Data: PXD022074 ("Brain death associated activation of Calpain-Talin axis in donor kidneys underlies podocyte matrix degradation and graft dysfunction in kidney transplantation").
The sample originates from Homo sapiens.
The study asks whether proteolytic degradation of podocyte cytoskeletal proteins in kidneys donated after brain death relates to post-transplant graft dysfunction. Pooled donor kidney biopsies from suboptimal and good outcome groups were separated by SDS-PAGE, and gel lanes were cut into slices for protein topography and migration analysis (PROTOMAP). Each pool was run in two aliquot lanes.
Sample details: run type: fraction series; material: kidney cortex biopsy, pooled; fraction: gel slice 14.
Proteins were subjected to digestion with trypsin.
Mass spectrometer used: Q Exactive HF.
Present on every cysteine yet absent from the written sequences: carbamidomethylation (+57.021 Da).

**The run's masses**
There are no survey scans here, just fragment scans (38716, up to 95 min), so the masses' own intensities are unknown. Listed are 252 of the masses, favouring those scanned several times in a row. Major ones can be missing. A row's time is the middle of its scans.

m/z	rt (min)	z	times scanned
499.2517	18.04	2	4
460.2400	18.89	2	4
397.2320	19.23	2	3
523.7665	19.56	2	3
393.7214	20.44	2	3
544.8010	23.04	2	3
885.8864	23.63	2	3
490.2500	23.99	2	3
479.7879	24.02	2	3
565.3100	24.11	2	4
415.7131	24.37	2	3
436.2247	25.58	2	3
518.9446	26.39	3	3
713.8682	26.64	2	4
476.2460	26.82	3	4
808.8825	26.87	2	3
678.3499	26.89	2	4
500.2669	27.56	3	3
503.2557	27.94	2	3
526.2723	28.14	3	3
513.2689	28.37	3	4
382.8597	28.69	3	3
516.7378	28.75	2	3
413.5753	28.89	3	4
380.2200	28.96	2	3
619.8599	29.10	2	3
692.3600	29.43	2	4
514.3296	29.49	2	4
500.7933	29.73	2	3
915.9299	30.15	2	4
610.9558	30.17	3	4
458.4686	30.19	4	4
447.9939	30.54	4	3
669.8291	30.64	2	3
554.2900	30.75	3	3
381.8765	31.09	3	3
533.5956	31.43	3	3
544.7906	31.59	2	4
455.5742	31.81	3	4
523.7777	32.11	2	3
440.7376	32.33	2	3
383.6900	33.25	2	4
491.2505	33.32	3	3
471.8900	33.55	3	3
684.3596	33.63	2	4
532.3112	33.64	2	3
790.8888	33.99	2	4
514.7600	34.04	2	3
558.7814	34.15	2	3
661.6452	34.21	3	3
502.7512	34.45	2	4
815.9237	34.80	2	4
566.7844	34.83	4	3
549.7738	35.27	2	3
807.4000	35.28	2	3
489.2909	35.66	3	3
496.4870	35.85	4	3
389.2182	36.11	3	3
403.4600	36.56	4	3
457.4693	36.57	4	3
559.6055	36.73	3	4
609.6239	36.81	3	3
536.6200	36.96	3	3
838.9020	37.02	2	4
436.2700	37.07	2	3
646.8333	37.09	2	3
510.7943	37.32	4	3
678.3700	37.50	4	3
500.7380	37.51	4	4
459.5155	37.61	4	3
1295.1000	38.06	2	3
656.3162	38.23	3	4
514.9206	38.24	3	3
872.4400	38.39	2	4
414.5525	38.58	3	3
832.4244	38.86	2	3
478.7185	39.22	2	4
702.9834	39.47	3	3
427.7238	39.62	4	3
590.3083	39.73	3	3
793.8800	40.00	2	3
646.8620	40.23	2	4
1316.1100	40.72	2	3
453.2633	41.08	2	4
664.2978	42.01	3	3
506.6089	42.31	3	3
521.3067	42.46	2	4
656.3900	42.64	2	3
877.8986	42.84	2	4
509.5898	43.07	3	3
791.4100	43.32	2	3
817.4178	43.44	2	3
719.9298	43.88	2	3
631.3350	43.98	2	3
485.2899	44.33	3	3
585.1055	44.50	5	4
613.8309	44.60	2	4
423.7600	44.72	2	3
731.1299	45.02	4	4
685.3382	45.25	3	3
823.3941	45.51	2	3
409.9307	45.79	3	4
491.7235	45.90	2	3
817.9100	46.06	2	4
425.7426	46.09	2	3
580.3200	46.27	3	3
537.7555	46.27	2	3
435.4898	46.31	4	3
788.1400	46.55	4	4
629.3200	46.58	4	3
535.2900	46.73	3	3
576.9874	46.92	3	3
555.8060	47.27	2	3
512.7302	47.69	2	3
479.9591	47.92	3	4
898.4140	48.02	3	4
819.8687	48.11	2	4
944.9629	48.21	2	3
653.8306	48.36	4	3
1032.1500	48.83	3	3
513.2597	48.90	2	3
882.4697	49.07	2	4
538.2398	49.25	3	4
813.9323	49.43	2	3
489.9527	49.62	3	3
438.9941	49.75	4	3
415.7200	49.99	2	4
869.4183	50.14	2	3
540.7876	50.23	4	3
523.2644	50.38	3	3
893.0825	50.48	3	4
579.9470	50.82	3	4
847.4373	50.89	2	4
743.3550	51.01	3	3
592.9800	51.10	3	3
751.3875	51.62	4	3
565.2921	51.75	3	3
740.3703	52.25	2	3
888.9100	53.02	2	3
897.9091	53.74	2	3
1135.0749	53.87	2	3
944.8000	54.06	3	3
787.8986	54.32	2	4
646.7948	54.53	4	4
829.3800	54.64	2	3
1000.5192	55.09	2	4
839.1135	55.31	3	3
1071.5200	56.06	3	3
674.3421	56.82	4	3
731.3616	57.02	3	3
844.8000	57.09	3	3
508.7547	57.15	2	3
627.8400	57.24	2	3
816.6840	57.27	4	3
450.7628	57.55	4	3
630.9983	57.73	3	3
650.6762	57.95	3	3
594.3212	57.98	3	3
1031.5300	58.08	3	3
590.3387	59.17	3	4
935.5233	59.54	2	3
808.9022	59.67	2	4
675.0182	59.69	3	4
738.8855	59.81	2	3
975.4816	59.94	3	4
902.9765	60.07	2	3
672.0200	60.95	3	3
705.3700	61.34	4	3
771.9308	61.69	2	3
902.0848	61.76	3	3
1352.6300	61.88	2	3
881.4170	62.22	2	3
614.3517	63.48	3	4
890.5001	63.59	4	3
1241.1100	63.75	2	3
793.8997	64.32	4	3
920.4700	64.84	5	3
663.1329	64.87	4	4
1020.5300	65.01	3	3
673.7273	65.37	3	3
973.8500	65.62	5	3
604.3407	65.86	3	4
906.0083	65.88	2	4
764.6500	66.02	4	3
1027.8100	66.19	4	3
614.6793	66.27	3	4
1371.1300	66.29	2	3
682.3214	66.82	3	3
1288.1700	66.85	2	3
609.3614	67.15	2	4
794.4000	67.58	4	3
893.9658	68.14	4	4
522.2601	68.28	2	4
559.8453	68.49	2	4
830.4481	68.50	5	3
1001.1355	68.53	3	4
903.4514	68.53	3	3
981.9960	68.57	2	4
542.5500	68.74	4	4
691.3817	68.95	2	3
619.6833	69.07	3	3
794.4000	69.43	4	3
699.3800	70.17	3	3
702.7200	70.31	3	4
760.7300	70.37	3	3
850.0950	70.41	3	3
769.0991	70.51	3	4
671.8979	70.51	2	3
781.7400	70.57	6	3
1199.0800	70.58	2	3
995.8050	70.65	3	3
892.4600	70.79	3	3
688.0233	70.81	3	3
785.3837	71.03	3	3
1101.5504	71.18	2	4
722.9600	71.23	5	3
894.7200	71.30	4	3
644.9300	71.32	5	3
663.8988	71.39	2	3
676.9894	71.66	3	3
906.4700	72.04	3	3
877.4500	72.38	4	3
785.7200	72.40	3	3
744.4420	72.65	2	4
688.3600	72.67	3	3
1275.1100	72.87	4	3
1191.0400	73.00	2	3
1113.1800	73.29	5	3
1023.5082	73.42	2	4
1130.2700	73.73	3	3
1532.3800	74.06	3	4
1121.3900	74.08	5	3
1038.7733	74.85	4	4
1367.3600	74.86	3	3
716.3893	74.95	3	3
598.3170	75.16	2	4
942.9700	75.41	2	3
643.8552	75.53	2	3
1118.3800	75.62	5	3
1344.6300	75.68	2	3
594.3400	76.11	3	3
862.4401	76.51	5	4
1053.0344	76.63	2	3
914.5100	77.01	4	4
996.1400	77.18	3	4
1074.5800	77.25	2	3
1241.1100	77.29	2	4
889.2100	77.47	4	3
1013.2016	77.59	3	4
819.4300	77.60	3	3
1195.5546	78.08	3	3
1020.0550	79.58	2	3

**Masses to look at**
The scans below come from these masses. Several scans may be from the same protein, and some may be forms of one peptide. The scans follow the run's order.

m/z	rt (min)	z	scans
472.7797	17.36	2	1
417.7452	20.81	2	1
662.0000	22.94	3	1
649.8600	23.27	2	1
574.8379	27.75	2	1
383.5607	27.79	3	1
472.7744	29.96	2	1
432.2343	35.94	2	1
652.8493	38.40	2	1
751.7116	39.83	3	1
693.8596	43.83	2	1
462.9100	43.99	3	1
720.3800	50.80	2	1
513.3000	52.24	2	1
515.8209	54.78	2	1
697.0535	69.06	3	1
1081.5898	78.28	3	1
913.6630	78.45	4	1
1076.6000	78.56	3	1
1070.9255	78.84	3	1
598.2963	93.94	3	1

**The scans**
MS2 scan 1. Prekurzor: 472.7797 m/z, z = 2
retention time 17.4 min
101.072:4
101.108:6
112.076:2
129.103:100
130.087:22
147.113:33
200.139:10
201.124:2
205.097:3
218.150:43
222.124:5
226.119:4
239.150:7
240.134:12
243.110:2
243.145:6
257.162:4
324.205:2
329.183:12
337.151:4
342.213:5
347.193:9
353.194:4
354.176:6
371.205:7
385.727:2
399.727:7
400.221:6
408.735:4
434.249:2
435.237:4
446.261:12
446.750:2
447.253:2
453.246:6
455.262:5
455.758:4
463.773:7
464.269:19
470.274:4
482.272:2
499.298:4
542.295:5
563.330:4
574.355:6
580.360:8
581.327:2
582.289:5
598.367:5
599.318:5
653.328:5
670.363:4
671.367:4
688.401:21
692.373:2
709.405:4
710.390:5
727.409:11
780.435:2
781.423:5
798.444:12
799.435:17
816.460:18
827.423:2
Fragment ions:
101.072 immonium Q
101.108 a1
129.103 y1-H2O
130.087 y1-NH3
147.113 y1
200.139 y2-H2O
201.124 y2-NH3
218.150 y2
239.150 b2-H2O
240.134 b2-NH3
243.110 internal-QN
243.145 internal-NK
257.162 b2
329.183 y3-H2O
342.213 internal-NKV
347.193 y3
353.194 b3-H2O
354.176 b3-NH3
371.205 b3
399.727 b7^2
400.221 y7-NH3^2
408.735 y7^2
446.261 y4
463.773 precursor-H2O^2
464.269 precursor-NH3^2
470.274 internal-QNKV
482.272 b4-NH3
499.298 b4
574.355 y5
580.360 b5-H2O
598.367 b5
671.367 y6-NH3
688.401 y6
709.405 b6-H2O
710.390 b6-NH3
727.409 b6
780.435 b7-H2O
781.423 b7-NH3
798.444 b7
799.435 y7-NH3
816.460 y7
Call: KQNKVEAK (almost certain, 99%)
From: Lupus La protein (SSB, P05455)

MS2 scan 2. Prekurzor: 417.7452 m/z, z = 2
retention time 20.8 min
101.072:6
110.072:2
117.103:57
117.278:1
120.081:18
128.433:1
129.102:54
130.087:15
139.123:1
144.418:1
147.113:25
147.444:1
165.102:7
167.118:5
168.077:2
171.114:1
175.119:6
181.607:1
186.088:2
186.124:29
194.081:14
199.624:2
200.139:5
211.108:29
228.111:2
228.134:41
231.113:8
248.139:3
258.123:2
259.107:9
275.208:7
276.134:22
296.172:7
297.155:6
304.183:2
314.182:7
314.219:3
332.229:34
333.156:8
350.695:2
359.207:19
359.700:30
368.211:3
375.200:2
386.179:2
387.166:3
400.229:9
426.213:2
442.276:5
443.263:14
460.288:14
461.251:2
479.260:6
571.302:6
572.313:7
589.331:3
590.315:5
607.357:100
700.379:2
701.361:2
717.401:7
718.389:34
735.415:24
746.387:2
Fragment ions:
101.072 immonium Q
120.081 immonium F
129.102 y1-H2O
130.087 y1-NH3
147.113 y1
186.088 internal-QG
186.124 internal-GK
200.139 a2
211.108 b2-NH3
228.134 b2
248.139 internal-QF-CO
275.208 y2
276.134 internal-QF
304.183 y5^2
314.182 internal-QGK
314.219 y3-H2O
332.229 y3
333.156 internal-FQG
359.700 y6-NH3^2
368.211 y6^2
375.200 b3
442.276 y4-H2O
443.263 y4-NH3
460.288 y4
461.251 internal-FQGK
607.357 y5
718.389 y6-NH3
735.415 y6
Call: VQFQGKK (almost certain, 99%)
From: Lupus La protein (SSB, P05455)

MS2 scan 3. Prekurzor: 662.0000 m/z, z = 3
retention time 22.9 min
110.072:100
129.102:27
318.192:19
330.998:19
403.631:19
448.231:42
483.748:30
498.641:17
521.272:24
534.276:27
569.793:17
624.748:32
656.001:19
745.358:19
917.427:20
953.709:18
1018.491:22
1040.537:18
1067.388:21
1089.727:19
Fragment ions:
110.072 immonium H
448.231 b8^2
483.748 b9^2
521.272 y5
534.276 b10^2
569.793 b11^2
656.001 precursor-H2O^3
745.358 y7
1018.491 y10
Call: HAFRPTNAATATSHSTASR (highly likely, 90%)
From: Pleckstrin homology domain-containing family A member 1 (PLEKHA1, Q9HB21)

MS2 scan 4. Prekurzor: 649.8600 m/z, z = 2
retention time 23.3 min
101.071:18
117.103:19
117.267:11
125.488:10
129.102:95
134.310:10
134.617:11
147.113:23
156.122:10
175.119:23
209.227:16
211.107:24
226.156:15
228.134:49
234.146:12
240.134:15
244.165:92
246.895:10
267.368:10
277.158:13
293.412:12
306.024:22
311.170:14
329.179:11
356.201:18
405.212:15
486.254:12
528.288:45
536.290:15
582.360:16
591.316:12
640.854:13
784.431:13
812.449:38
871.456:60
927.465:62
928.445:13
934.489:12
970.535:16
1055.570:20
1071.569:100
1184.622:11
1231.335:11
Fragment ions:
101.071 immonium Q
129.102 y1-H2O
147.113 y1
211.107 b2-NH3
228.134 b2
234.146 y2
311.170 b3-H2O
329.179 b3
536.290 y10^2
591.316 y11-H2O^2
640.854 precursor-H2O^2
784.431 y7
871.456 y8
970.535 y9
1071.569 y10
Call: VQTVSPREPASK (almost certain, 99%)
From: Pleckstrin homology domain-containing family A member 1 (PLEKHA1, Q9HB21)

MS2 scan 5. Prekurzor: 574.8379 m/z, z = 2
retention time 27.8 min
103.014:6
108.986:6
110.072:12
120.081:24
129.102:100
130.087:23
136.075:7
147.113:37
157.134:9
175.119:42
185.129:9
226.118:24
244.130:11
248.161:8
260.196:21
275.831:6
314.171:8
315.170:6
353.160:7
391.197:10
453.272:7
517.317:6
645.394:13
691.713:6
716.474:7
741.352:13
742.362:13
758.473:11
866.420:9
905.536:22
Fragment ions:
120.081 immonium F
129.102 y1-H2O
130.087 y1-NH3
147.113 y1
226.118 b2-H2O
244.130 b2
260.196 y2
391.197 b3
453.272 y7^2
517.317 y8^2
645.394 y5
758.473 y6
905.536 y7
Call: DKFLKEQIK (almost certain, 99%)
From: Lupus La protein (SSB, P05455)

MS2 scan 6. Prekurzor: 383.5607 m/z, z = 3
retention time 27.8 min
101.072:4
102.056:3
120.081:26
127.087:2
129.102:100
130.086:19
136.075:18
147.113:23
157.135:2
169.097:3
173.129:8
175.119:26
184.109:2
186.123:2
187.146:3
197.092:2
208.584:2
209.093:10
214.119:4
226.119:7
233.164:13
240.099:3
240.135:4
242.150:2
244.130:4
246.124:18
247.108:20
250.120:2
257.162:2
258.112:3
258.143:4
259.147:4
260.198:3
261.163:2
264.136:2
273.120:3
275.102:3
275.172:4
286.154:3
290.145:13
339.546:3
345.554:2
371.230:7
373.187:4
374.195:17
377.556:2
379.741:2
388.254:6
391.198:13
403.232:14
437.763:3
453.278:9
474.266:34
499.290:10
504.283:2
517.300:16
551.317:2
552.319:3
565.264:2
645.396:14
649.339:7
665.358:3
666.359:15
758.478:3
Same neutral mass as scan 5, at another charge and at about the same time. The peaks in common include scan 5's b2, b3, y1, y2, y5, y6 and y7^2.
Fragment ions:
101.072 immonium Q
102.056 immonium E
120.081 immonium F
129.102 y1-H2O
130.086 y1-NH3
147.113 y1
226.119 b2-H2O
244.130 b2
260.198 y2
371.230 y3-NH3
373.187 b3-H2O
377.556 precursor-H2O^3
379.741 y6^2
388.254 y3
391.198 b3
453.278 y7^2
499.290 y4-H2O
504.283 b4
517.300 y4
645.396 y5
758.478 y6
Call: DKFLKEQIK (almost certain, 99%)
From: Lupus La protein (SSB, P05455)

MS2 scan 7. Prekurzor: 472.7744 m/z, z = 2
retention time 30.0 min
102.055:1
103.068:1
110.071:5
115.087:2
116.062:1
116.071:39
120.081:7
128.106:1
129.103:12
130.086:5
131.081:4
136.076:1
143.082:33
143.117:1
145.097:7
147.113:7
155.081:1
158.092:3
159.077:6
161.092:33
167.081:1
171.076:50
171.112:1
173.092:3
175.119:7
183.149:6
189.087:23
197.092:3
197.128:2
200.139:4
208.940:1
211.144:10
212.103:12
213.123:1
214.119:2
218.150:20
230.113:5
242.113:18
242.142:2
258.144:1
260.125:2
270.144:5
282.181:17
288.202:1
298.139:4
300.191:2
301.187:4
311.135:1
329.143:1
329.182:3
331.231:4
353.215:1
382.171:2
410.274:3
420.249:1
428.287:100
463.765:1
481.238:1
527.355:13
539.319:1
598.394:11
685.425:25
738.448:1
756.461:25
Fragment ions:
158.092 y1-NH3
161.092 a2
171.076 b2-H2O
175.119 y1
189.087 b2
242.113 b3-H2O
260.125 b3
463.765 precursor-H2O^2
685.425 y5
738.448 y6-H2O
756.461 y6
Call: TSARTRPR (more likely than not, 75%)
From: Isoform 2 of Immediate early response gene 5-like protein (IER5L, Q5T953-2), if the peptide is right

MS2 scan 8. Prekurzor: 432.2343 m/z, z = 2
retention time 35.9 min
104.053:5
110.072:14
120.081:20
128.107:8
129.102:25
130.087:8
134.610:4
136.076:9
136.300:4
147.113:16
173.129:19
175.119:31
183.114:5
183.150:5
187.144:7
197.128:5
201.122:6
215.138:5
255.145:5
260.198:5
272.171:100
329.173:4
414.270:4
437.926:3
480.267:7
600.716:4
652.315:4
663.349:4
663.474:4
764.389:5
Fragment ions:
136.076 immonium Y
173.129 a2
175.119 y1
183.114 b2-H2O
187.144 internal-TI-CO
197.128 internal-TI-H2O
201.122 b2
215.138 internal-TI
255.145 y2-NH3
272.171 y2
663.349 y5
764.389 y6
Call: VTIYDPR (highly likely, 95%)
From: F-box/WD repeat-containing protein 9 (FBXW9, Q5XUX1)

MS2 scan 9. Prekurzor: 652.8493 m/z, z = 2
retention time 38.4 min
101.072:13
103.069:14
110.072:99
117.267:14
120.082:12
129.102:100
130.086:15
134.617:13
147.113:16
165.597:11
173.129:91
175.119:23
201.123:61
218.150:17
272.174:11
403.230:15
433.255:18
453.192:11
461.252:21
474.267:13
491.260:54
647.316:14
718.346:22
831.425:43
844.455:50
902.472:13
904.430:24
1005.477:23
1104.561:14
Fragment ions:
101.072 immonium Q
110.072 immonium H
129.102 y1-H2O
130.086 y1-NH3
147.113 y1
201.123 y2-NH3
218.150 y2
403.230 y4
433.255 a4
461.252 b4
474.267 y5
491.260 y10^2
647.316 b6
718.346 b7
831.425 b8
844.455 y9
902.472 b9
Call: (pyro)-QVLHGEALAGQAK (almost certain, 99%)
From: Adenylyltransferase and sulfurtransferase MOCS3 (MOCS3, O95396)

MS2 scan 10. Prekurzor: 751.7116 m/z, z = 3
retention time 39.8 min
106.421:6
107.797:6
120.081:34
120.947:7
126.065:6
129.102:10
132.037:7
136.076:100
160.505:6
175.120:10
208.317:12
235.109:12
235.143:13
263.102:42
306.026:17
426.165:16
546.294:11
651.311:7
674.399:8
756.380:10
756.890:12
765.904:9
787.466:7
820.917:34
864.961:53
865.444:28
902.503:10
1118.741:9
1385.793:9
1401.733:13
Fragment ions:
120.081 immonium F
136.076 immonium Y
175.120 y1
235.109 a2
263.102 b2
426.165 b3
546.294 y4
674.399 y5
756.380 y12-H2O^2
756.890 y12-NH3^2
787.466 y6
820.917 y13-NH3^2
864.961 y14^2
902.503 y7
1401.733 y11
Call: FDYVAQQEQELDIKKNER (almost certain, 99%)
From: SH2/SH3 adapter protein NCK1 (NCK1, P16333)

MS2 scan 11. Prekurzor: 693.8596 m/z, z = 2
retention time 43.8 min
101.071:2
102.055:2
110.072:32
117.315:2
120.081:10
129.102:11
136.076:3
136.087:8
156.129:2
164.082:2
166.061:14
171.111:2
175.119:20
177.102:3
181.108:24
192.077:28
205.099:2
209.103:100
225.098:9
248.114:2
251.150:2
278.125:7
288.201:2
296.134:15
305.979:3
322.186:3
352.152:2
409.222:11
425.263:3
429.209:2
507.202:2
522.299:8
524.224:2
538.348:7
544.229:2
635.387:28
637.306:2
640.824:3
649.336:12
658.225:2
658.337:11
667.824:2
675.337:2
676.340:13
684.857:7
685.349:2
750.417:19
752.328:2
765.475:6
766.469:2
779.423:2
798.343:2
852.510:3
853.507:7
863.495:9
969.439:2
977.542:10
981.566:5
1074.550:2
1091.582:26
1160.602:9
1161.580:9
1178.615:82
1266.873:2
Fragment ions:
110.072 immonium H
120.081 immonium F
175.119 y1
181.108 a2
209.103 b2
225.098 internal-HS
278.125 b3-H2O
296.134 b3
322.186 y2
409.222 y3
429.209 internal-SNNI
507.202 b5-NH3
522.299 y4
524.224 b5
635.387 y5
637.306 b6
649.336 y11-H2O^2
658.337 y11^2
684.857 precursor-H2O^2
685.349 precursor-NH3^2
750.417 y6
752.328 b7
863.495 y7
977.542 y8
1074.550 y9-NH3
1091.582 y9
1160.602 y10-H2O
1161.580 y10-NH3
1178.615 y10
Call: AHSNNIDIISFR (almost certain, 99%)
From: Alanine--glyoxylate aminotransferase 2, mitochondrial (AGXT2, Q9BYV1)
Apparently also in the isolation window: GFGVDHGQVAEQSAGVLHLR, charge 3, m/z 693.02; its peaks: b2 205.099, y2 288.201, y3 425.263, y4 538.348, y7 765.475, y8 852.510

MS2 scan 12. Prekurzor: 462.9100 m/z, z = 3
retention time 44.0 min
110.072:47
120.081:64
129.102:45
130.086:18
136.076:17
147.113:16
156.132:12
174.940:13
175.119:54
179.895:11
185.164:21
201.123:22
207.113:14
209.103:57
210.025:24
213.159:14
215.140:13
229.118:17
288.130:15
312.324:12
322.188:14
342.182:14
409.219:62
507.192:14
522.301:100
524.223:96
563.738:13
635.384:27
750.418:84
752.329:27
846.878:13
The same neutral mass as scan 11, in a different charge state and at about the same time. Shared peaks include that scan's b5, b7, y1, y2, y3, y4, y5 and y6.
Fragment ions:
110.072 immonium H
120.081 immonium F
175.119 y1
201.123 internal-IS
209.103 b2
229.118 internal-ID
322.188 y2
409.219 y3
507.192 b5-NH3
522.301 y4
524.223 b5
635.384 y5
750.418 y6
752.329 b7
Call: AHSNNIDIISFR (almost certain, 99%)
From: Alanine--glyoxylate aminotransferase 2, mitochondrial (AGXT2, Q9BYV1)

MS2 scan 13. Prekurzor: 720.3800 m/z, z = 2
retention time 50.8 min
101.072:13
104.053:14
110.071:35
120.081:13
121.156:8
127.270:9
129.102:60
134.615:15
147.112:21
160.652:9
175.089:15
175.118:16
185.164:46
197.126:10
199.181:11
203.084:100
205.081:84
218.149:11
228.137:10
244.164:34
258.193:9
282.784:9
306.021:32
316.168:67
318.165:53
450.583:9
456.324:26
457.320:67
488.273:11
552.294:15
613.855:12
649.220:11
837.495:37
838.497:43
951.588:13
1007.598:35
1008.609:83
Fragment ions: no ion series assigned
Call: unknown

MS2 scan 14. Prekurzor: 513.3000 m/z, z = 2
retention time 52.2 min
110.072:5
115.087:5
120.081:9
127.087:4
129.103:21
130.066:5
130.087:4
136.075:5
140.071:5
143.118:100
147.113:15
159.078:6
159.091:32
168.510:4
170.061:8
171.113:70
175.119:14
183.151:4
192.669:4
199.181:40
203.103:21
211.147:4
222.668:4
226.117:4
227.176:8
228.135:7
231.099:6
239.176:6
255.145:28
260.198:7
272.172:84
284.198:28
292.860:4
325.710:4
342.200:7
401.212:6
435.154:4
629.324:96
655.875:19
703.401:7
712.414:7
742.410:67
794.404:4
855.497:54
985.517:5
Fragment ions:
143.118 a2
171.113 b2
175.119 y1
199.181 internal-LL-CO
227.176 internal-LL
255.145 y2-NH3
272.172 y2
284.198 b3
342.200 internal-LLD
401.212 y3
629.324 y5
742.410 y6
855.497 y7
Call: AVLLDLEPR (highly likely, 90%)
From: Tubulin gamma-1 chain (TUBG1, P23258) (or a close relative)

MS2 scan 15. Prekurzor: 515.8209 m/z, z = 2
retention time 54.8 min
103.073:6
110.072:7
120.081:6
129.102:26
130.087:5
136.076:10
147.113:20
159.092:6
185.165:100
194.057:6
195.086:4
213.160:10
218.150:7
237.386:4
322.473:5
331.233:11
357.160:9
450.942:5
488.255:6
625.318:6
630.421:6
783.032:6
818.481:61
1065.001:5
Fragment ions:
129.102 y1-H2O
130.087 y1-NH3
147.113 y1
185.165 a2
213.160 b2
218.150 y2
331.233 y3
488.255 b5
630.421 y6
818.481 y8
Call: LVGMSVLLAK (almost certain, 99%)
From: Vacuolar protein-sorting-associated protein 36 (VPS36, Q86VN1)

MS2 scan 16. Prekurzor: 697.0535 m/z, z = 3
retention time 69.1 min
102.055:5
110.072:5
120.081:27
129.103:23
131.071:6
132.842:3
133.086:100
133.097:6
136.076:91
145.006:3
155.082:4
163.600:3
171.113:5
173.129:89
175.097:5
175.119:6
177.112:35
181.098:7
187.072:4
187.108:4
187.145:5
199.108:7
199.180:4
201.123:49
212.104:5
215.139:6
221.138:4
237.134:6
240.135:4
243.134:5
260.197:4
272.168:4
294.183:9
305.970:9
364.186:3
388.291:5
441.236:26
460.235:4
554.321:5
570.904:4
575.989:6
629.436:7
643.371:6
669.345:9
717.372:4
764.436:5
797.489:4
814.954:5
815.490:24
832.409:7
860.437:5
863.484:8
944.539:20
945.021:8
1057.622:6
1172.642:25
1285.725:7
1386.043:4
Fragment ions:
102.055 immonium E
129.103 y1-H2O
136.076 immonium Y
171.113 internal-PT-CO
173.129 a2
181.098 internal-PT-H2O
187.072 internal-EG
187.145 internal-TL-CO
199.108 internal-PT
201.123 b2
215.139 internal-TL
243.134 internal-LE
260.197 y2
364.186 b3
388.291 y3
441.236 internal-PTLE
554.321 internal-PTLEI
575.989 y15^3
629.436 y5
643.371 y11^2
669.345 internal-PTLEID
764.436 y13^2
797.489 y7-H2O
814.954 y14^2
815.490 y7
863.484 y15^2
944.539 y8
945.021 y16^2
1057.622 y9
1172.642 y10
1285.725 y11
Call: SIYPTLEIDIEGELQKLK (almost certain, 99%)
From: Adenylosuccinate synthetase isozyme 2 (ADSS2, P30520)

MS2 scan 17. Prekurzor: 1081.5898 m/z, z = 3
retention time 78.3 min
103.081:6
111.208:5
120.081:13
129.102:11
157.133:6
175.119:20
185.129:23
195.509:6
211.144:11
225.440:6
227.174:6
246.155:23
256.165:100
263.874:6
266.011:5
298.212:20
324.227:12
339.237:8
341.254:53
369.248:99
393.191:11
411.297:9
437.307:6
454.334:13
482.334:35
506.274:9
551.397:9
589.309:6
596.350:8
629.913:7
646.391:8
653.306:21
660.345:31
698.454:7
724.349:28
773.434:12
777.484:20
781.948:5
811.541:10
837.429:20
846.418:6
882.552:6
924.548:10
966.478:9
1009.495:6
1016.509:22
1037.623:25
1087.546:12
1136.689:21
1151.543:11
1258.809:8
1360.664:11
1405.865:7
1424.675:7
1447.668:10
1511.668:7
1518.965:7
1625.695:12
Fragment ions:
120.081 immonium F
157.133 a2
175.119 y1
185.129 b2
211.144 internal-LP
227.174 internal-LL
246.155 y2
256.165 b3
298.212 internal-ALL
324.227 internal-LLP
339.237 internal-PLK
341.254 a4
369.248 b4
393.191 y3
454.334 a5
482.334 b5
506.274 y4
589.309 y5-CH4SO
629.913 b12^2
653.306 y5
660.345 y6-CH4SO
698.454 internal-PLKVIF
724.349 y6
773.434 y7-CH4SO
837.429 y7
966.478 y8
1087.546 y10-CH4SO
1151.543 y10
1258.809 b12
1405.865 b13
1424.675 y13
1511.668 y14
1518.965 b14
1625.695 y15
Call: LAALLPEPLKVIFLVNSGSEANELAM(ox)LM(ox)AR (almost certain, 99%)
From: Alanine--glyoxylate aminotransferase 2, mitochondrial (AGXT2, Q9BYV1)

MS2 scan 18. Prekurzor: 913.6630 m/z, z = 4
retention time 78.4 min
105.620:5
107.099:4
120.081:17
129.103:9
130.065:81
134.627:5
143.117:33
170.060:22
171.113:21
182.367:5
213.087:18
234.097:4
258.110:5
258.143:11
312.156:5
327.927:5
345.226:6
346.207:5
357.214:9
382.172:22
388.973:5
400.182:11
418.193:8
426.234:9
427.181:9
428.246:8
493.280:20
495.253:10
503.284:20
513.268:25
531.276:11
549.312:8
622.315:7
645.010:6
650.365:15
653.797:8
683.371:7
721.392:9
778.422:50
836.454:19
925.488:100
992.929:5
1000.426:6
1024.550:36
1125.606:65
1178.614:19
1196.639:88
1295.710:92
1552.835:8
Fragment ions: no ion series assigned
Call: unknown

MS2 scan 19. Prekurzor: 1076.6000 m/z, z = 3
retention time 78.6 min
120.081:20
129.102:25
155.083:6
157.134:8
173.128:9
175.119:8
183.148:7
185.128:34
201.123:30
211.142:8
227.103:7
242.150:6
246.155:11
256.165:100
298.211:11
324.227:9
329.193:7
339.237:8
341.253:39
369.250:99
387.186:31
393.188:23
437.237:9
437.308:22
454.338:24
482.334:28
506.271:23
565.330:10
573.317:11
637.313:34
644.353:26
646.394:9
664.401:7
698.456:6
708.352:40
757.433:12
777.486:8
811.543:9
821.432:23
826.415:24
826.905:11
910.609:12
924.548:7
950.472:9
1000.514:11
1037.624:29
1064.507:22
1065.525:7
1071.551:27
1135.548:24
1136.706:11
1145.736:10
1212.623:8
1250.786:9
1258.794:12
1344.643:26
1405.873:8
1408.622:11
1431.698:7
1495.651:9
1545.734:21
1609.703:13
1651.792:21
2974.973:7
Fragment ions:
120.081 immonium F
157.134 a2
175.119 y1
183.148 internal-LP-CO
185.128 b2
211.142 internal-LP
227.103 internal-PE
246.155 y2
256.165 b3
298.211 internal-ALL
324.227 internal-LLP
329.193 y3-CH4SO
339.237 internal-PLK
341.253 a4
369.250 b4
393.188 y3
437.237 internal-LPEP
454.338 a5
482.334 b5
506.271 y4
565.330 internal-PEPLK
573.317 y5-CH4SO
637.313 y5
644.353 y6-CH4SO
664.401 internal-PEPLKV
698.456 internal-PLKVIF
708.352 y6
757.433 y7-CH4SO
821.432 y7
950.472 y8
1000.514 y9-CH4SO
1064.507 y9
1071.551 y10-CH4SO
1135.548 y10
1145.736 b11
1258.794 b12
1344.643 y13-CH4SO
1405.873 b13
1408.622 y13
1495.651 y14
1545.734 y15-CH4SO
1609.703 y15
Call: LAALLPEPLKVIFLVNSGSEANELAMLM(ox)AR via the M+1 peak (almost certain, 98%)
From: Alanine--glyoxylate aminotransferase 2, mitochondrial (AGXT2, Q9BYV1)

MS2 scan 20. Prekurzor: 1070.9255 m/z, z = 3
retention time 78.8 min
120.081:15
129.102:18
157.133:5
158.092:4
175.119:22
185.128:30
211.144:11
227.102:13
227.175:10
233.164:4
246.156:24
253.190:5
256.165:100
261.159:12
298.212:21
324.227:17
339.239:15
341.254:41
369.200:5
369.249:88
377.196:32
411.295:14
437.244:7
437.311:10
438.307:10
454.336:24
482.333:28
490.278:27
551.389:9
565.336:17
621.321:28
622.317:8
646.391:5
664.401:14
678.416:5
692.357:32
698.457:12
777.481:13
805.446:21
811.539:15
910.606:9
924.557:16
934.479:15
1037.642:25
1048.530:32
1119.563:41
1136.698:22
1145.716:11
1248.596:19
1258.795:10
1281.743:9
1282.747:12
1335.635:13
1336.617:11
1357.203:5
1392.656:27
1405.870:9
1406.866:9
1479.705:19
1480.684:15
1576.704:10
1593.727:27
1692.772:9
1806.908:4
Relative to scan 17, the neutral mass is about 31.99 Da lighter. Recurring here: that scan's b2, b3, b4, b5, b12, b13, y1 and y2. Shifted by that mass: scan 17's y5 to 621.321, y6 to 692.357, y7 to 805.446, y8 to 934.479, y10 to 1119.563.
Fragment ions:
120.081 immonium F
157.133 a2
158.092 y1-NH3
175.119 y1
185.128 b2
211.144 internal-LP
227.102 internal-PE
227.175 internal-LL
233.164 internal-IF-CO
246.156 y2
256.165 b3
261.159 internal-IF
298.212 internal-ALL
324.227 internal-LLP
339.239 internal-PLK
341.254 a4
369.249 b4
377.196 y3
438.307 internal-PLKV
454.336 a5
482.333 b5
490.278 y4
551.389 internal-PLKVI
565.336 internal-PEPLK
621.321 y5
664.401 internal-PEPLKV
692.357 y6
698.457 internal-PLKVIF
805.446 y7
934.479 y8
1048.530 y9
1119.563 y10
1145.716 b11
1248.596 y11
1258.795 b12
1335.635 y12
1392.656 y13
1405.870 b13
1406.866 b13 13C
1479.705 y14
1576.704 y15-NH3
1593.727 y15
Call: LAALLPEPLKVIFLVNSGSEANELAMLMAR (almost certain, 99%)
From: Alanine--glyoxylate aminotransferase 2, mitochondrial (AGXT2, Q9BYV1)

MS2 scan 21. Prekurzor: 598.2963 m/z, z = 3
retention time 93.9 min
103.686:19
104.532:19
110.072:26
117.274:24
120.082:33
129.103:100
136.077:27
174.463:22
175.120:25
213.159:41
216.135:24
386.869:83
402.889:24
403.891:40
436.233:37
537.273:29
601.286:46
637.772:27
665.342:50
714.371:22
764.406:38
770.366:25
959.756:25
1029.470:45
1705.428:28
Fragment ions:
120.082 immonium F
175.120 y1
436.233 y4
537.273 y5
601.286 b6
665.342 y6
714.371 b7
764.406 y7
1029.470 b10
Call: ARGGVCIADEVQTGFGR (highly likely, 90%)
From: Alanine--glyoxylate aminotransferase 2, mitochondrial (AGXT2, Q9BYV1)

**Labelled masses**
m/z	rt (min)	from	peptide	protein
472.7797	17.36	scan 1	KQNKVEAK	SSB
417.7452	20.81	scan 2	VQFQGKK	SSB
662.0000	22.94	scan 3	HAFRPTNAATATSHSTASR	PLEKHA1
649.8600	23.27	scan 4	VQTVSPREPASK	PLEKHA1
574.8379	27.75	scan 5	DKFLKEQIK	SSB
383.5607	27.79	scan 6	DKFLKEQIK	SSB
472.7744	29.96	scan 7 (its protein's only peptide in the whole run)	TSARTRPR (uncertain)	IER5L, if the peptide is right (rests on one peptide)
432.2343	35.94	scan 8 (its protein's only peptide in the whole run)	VTIYDPR	FBXW9 (rests on one peptide)
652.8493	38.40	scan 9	(pyro)-QVLHGEALAGQAK	MOCS3
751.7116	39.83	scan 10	FDYVAQQEQELDIKKNER	NCK1
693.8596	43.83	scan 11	AHSNNIDIISFR	AGXT2
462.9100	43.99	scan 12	AHSNNIDIISFR	AGXT2
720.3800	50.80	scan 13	no label	-
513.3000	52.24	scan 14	AVLLDLEPR	TUBG1 (or a close relative)
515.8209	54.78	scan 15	LVGMSVLLAK	VPS36
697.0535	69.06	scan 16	SIYPTLEIDIEGELQKLK	ADSS2
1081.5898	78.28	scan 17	LAALLPEPLKVIFLVNSGSEANELAM(ox)LM(ox)AR	AGXT2
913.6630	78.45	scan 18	no label	-
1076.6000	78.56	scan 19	LAALLPEPLKVIFLVNSGSEANELAMLM(ox)AR via the M+1 peak	AGXT2
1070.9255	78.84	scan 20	LAALLPEPLKVIFLVNSGSEANELAMLMAR	AGXT2
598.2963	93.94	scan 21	ARGGVCIADEVQTGFGR	AGXT2

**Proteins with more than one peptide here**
- Scans 1, 2, 5 and 6: 3 peptides of Lupus La protein (SSB, P05455). These scans cover residues 33-41, 197-204 and 355-361 of its 408 residues.
- Scans 3 and 4: 2 peptides of Pleckstrin homology domain-containing family A member 1 (PLEKHA1, Q9HB21). These scans cover residues 311-329 and 358-369 of its 404 residues.
- Scans 11, 12, 17, 19, 20 and 21: 3 peptides of Alanine--glyoxylate aminotransferase 2, mitochondrial (AGXT2, Q9BYV1). These scans cover residues 153-194 and 312-328 of its 514 residues.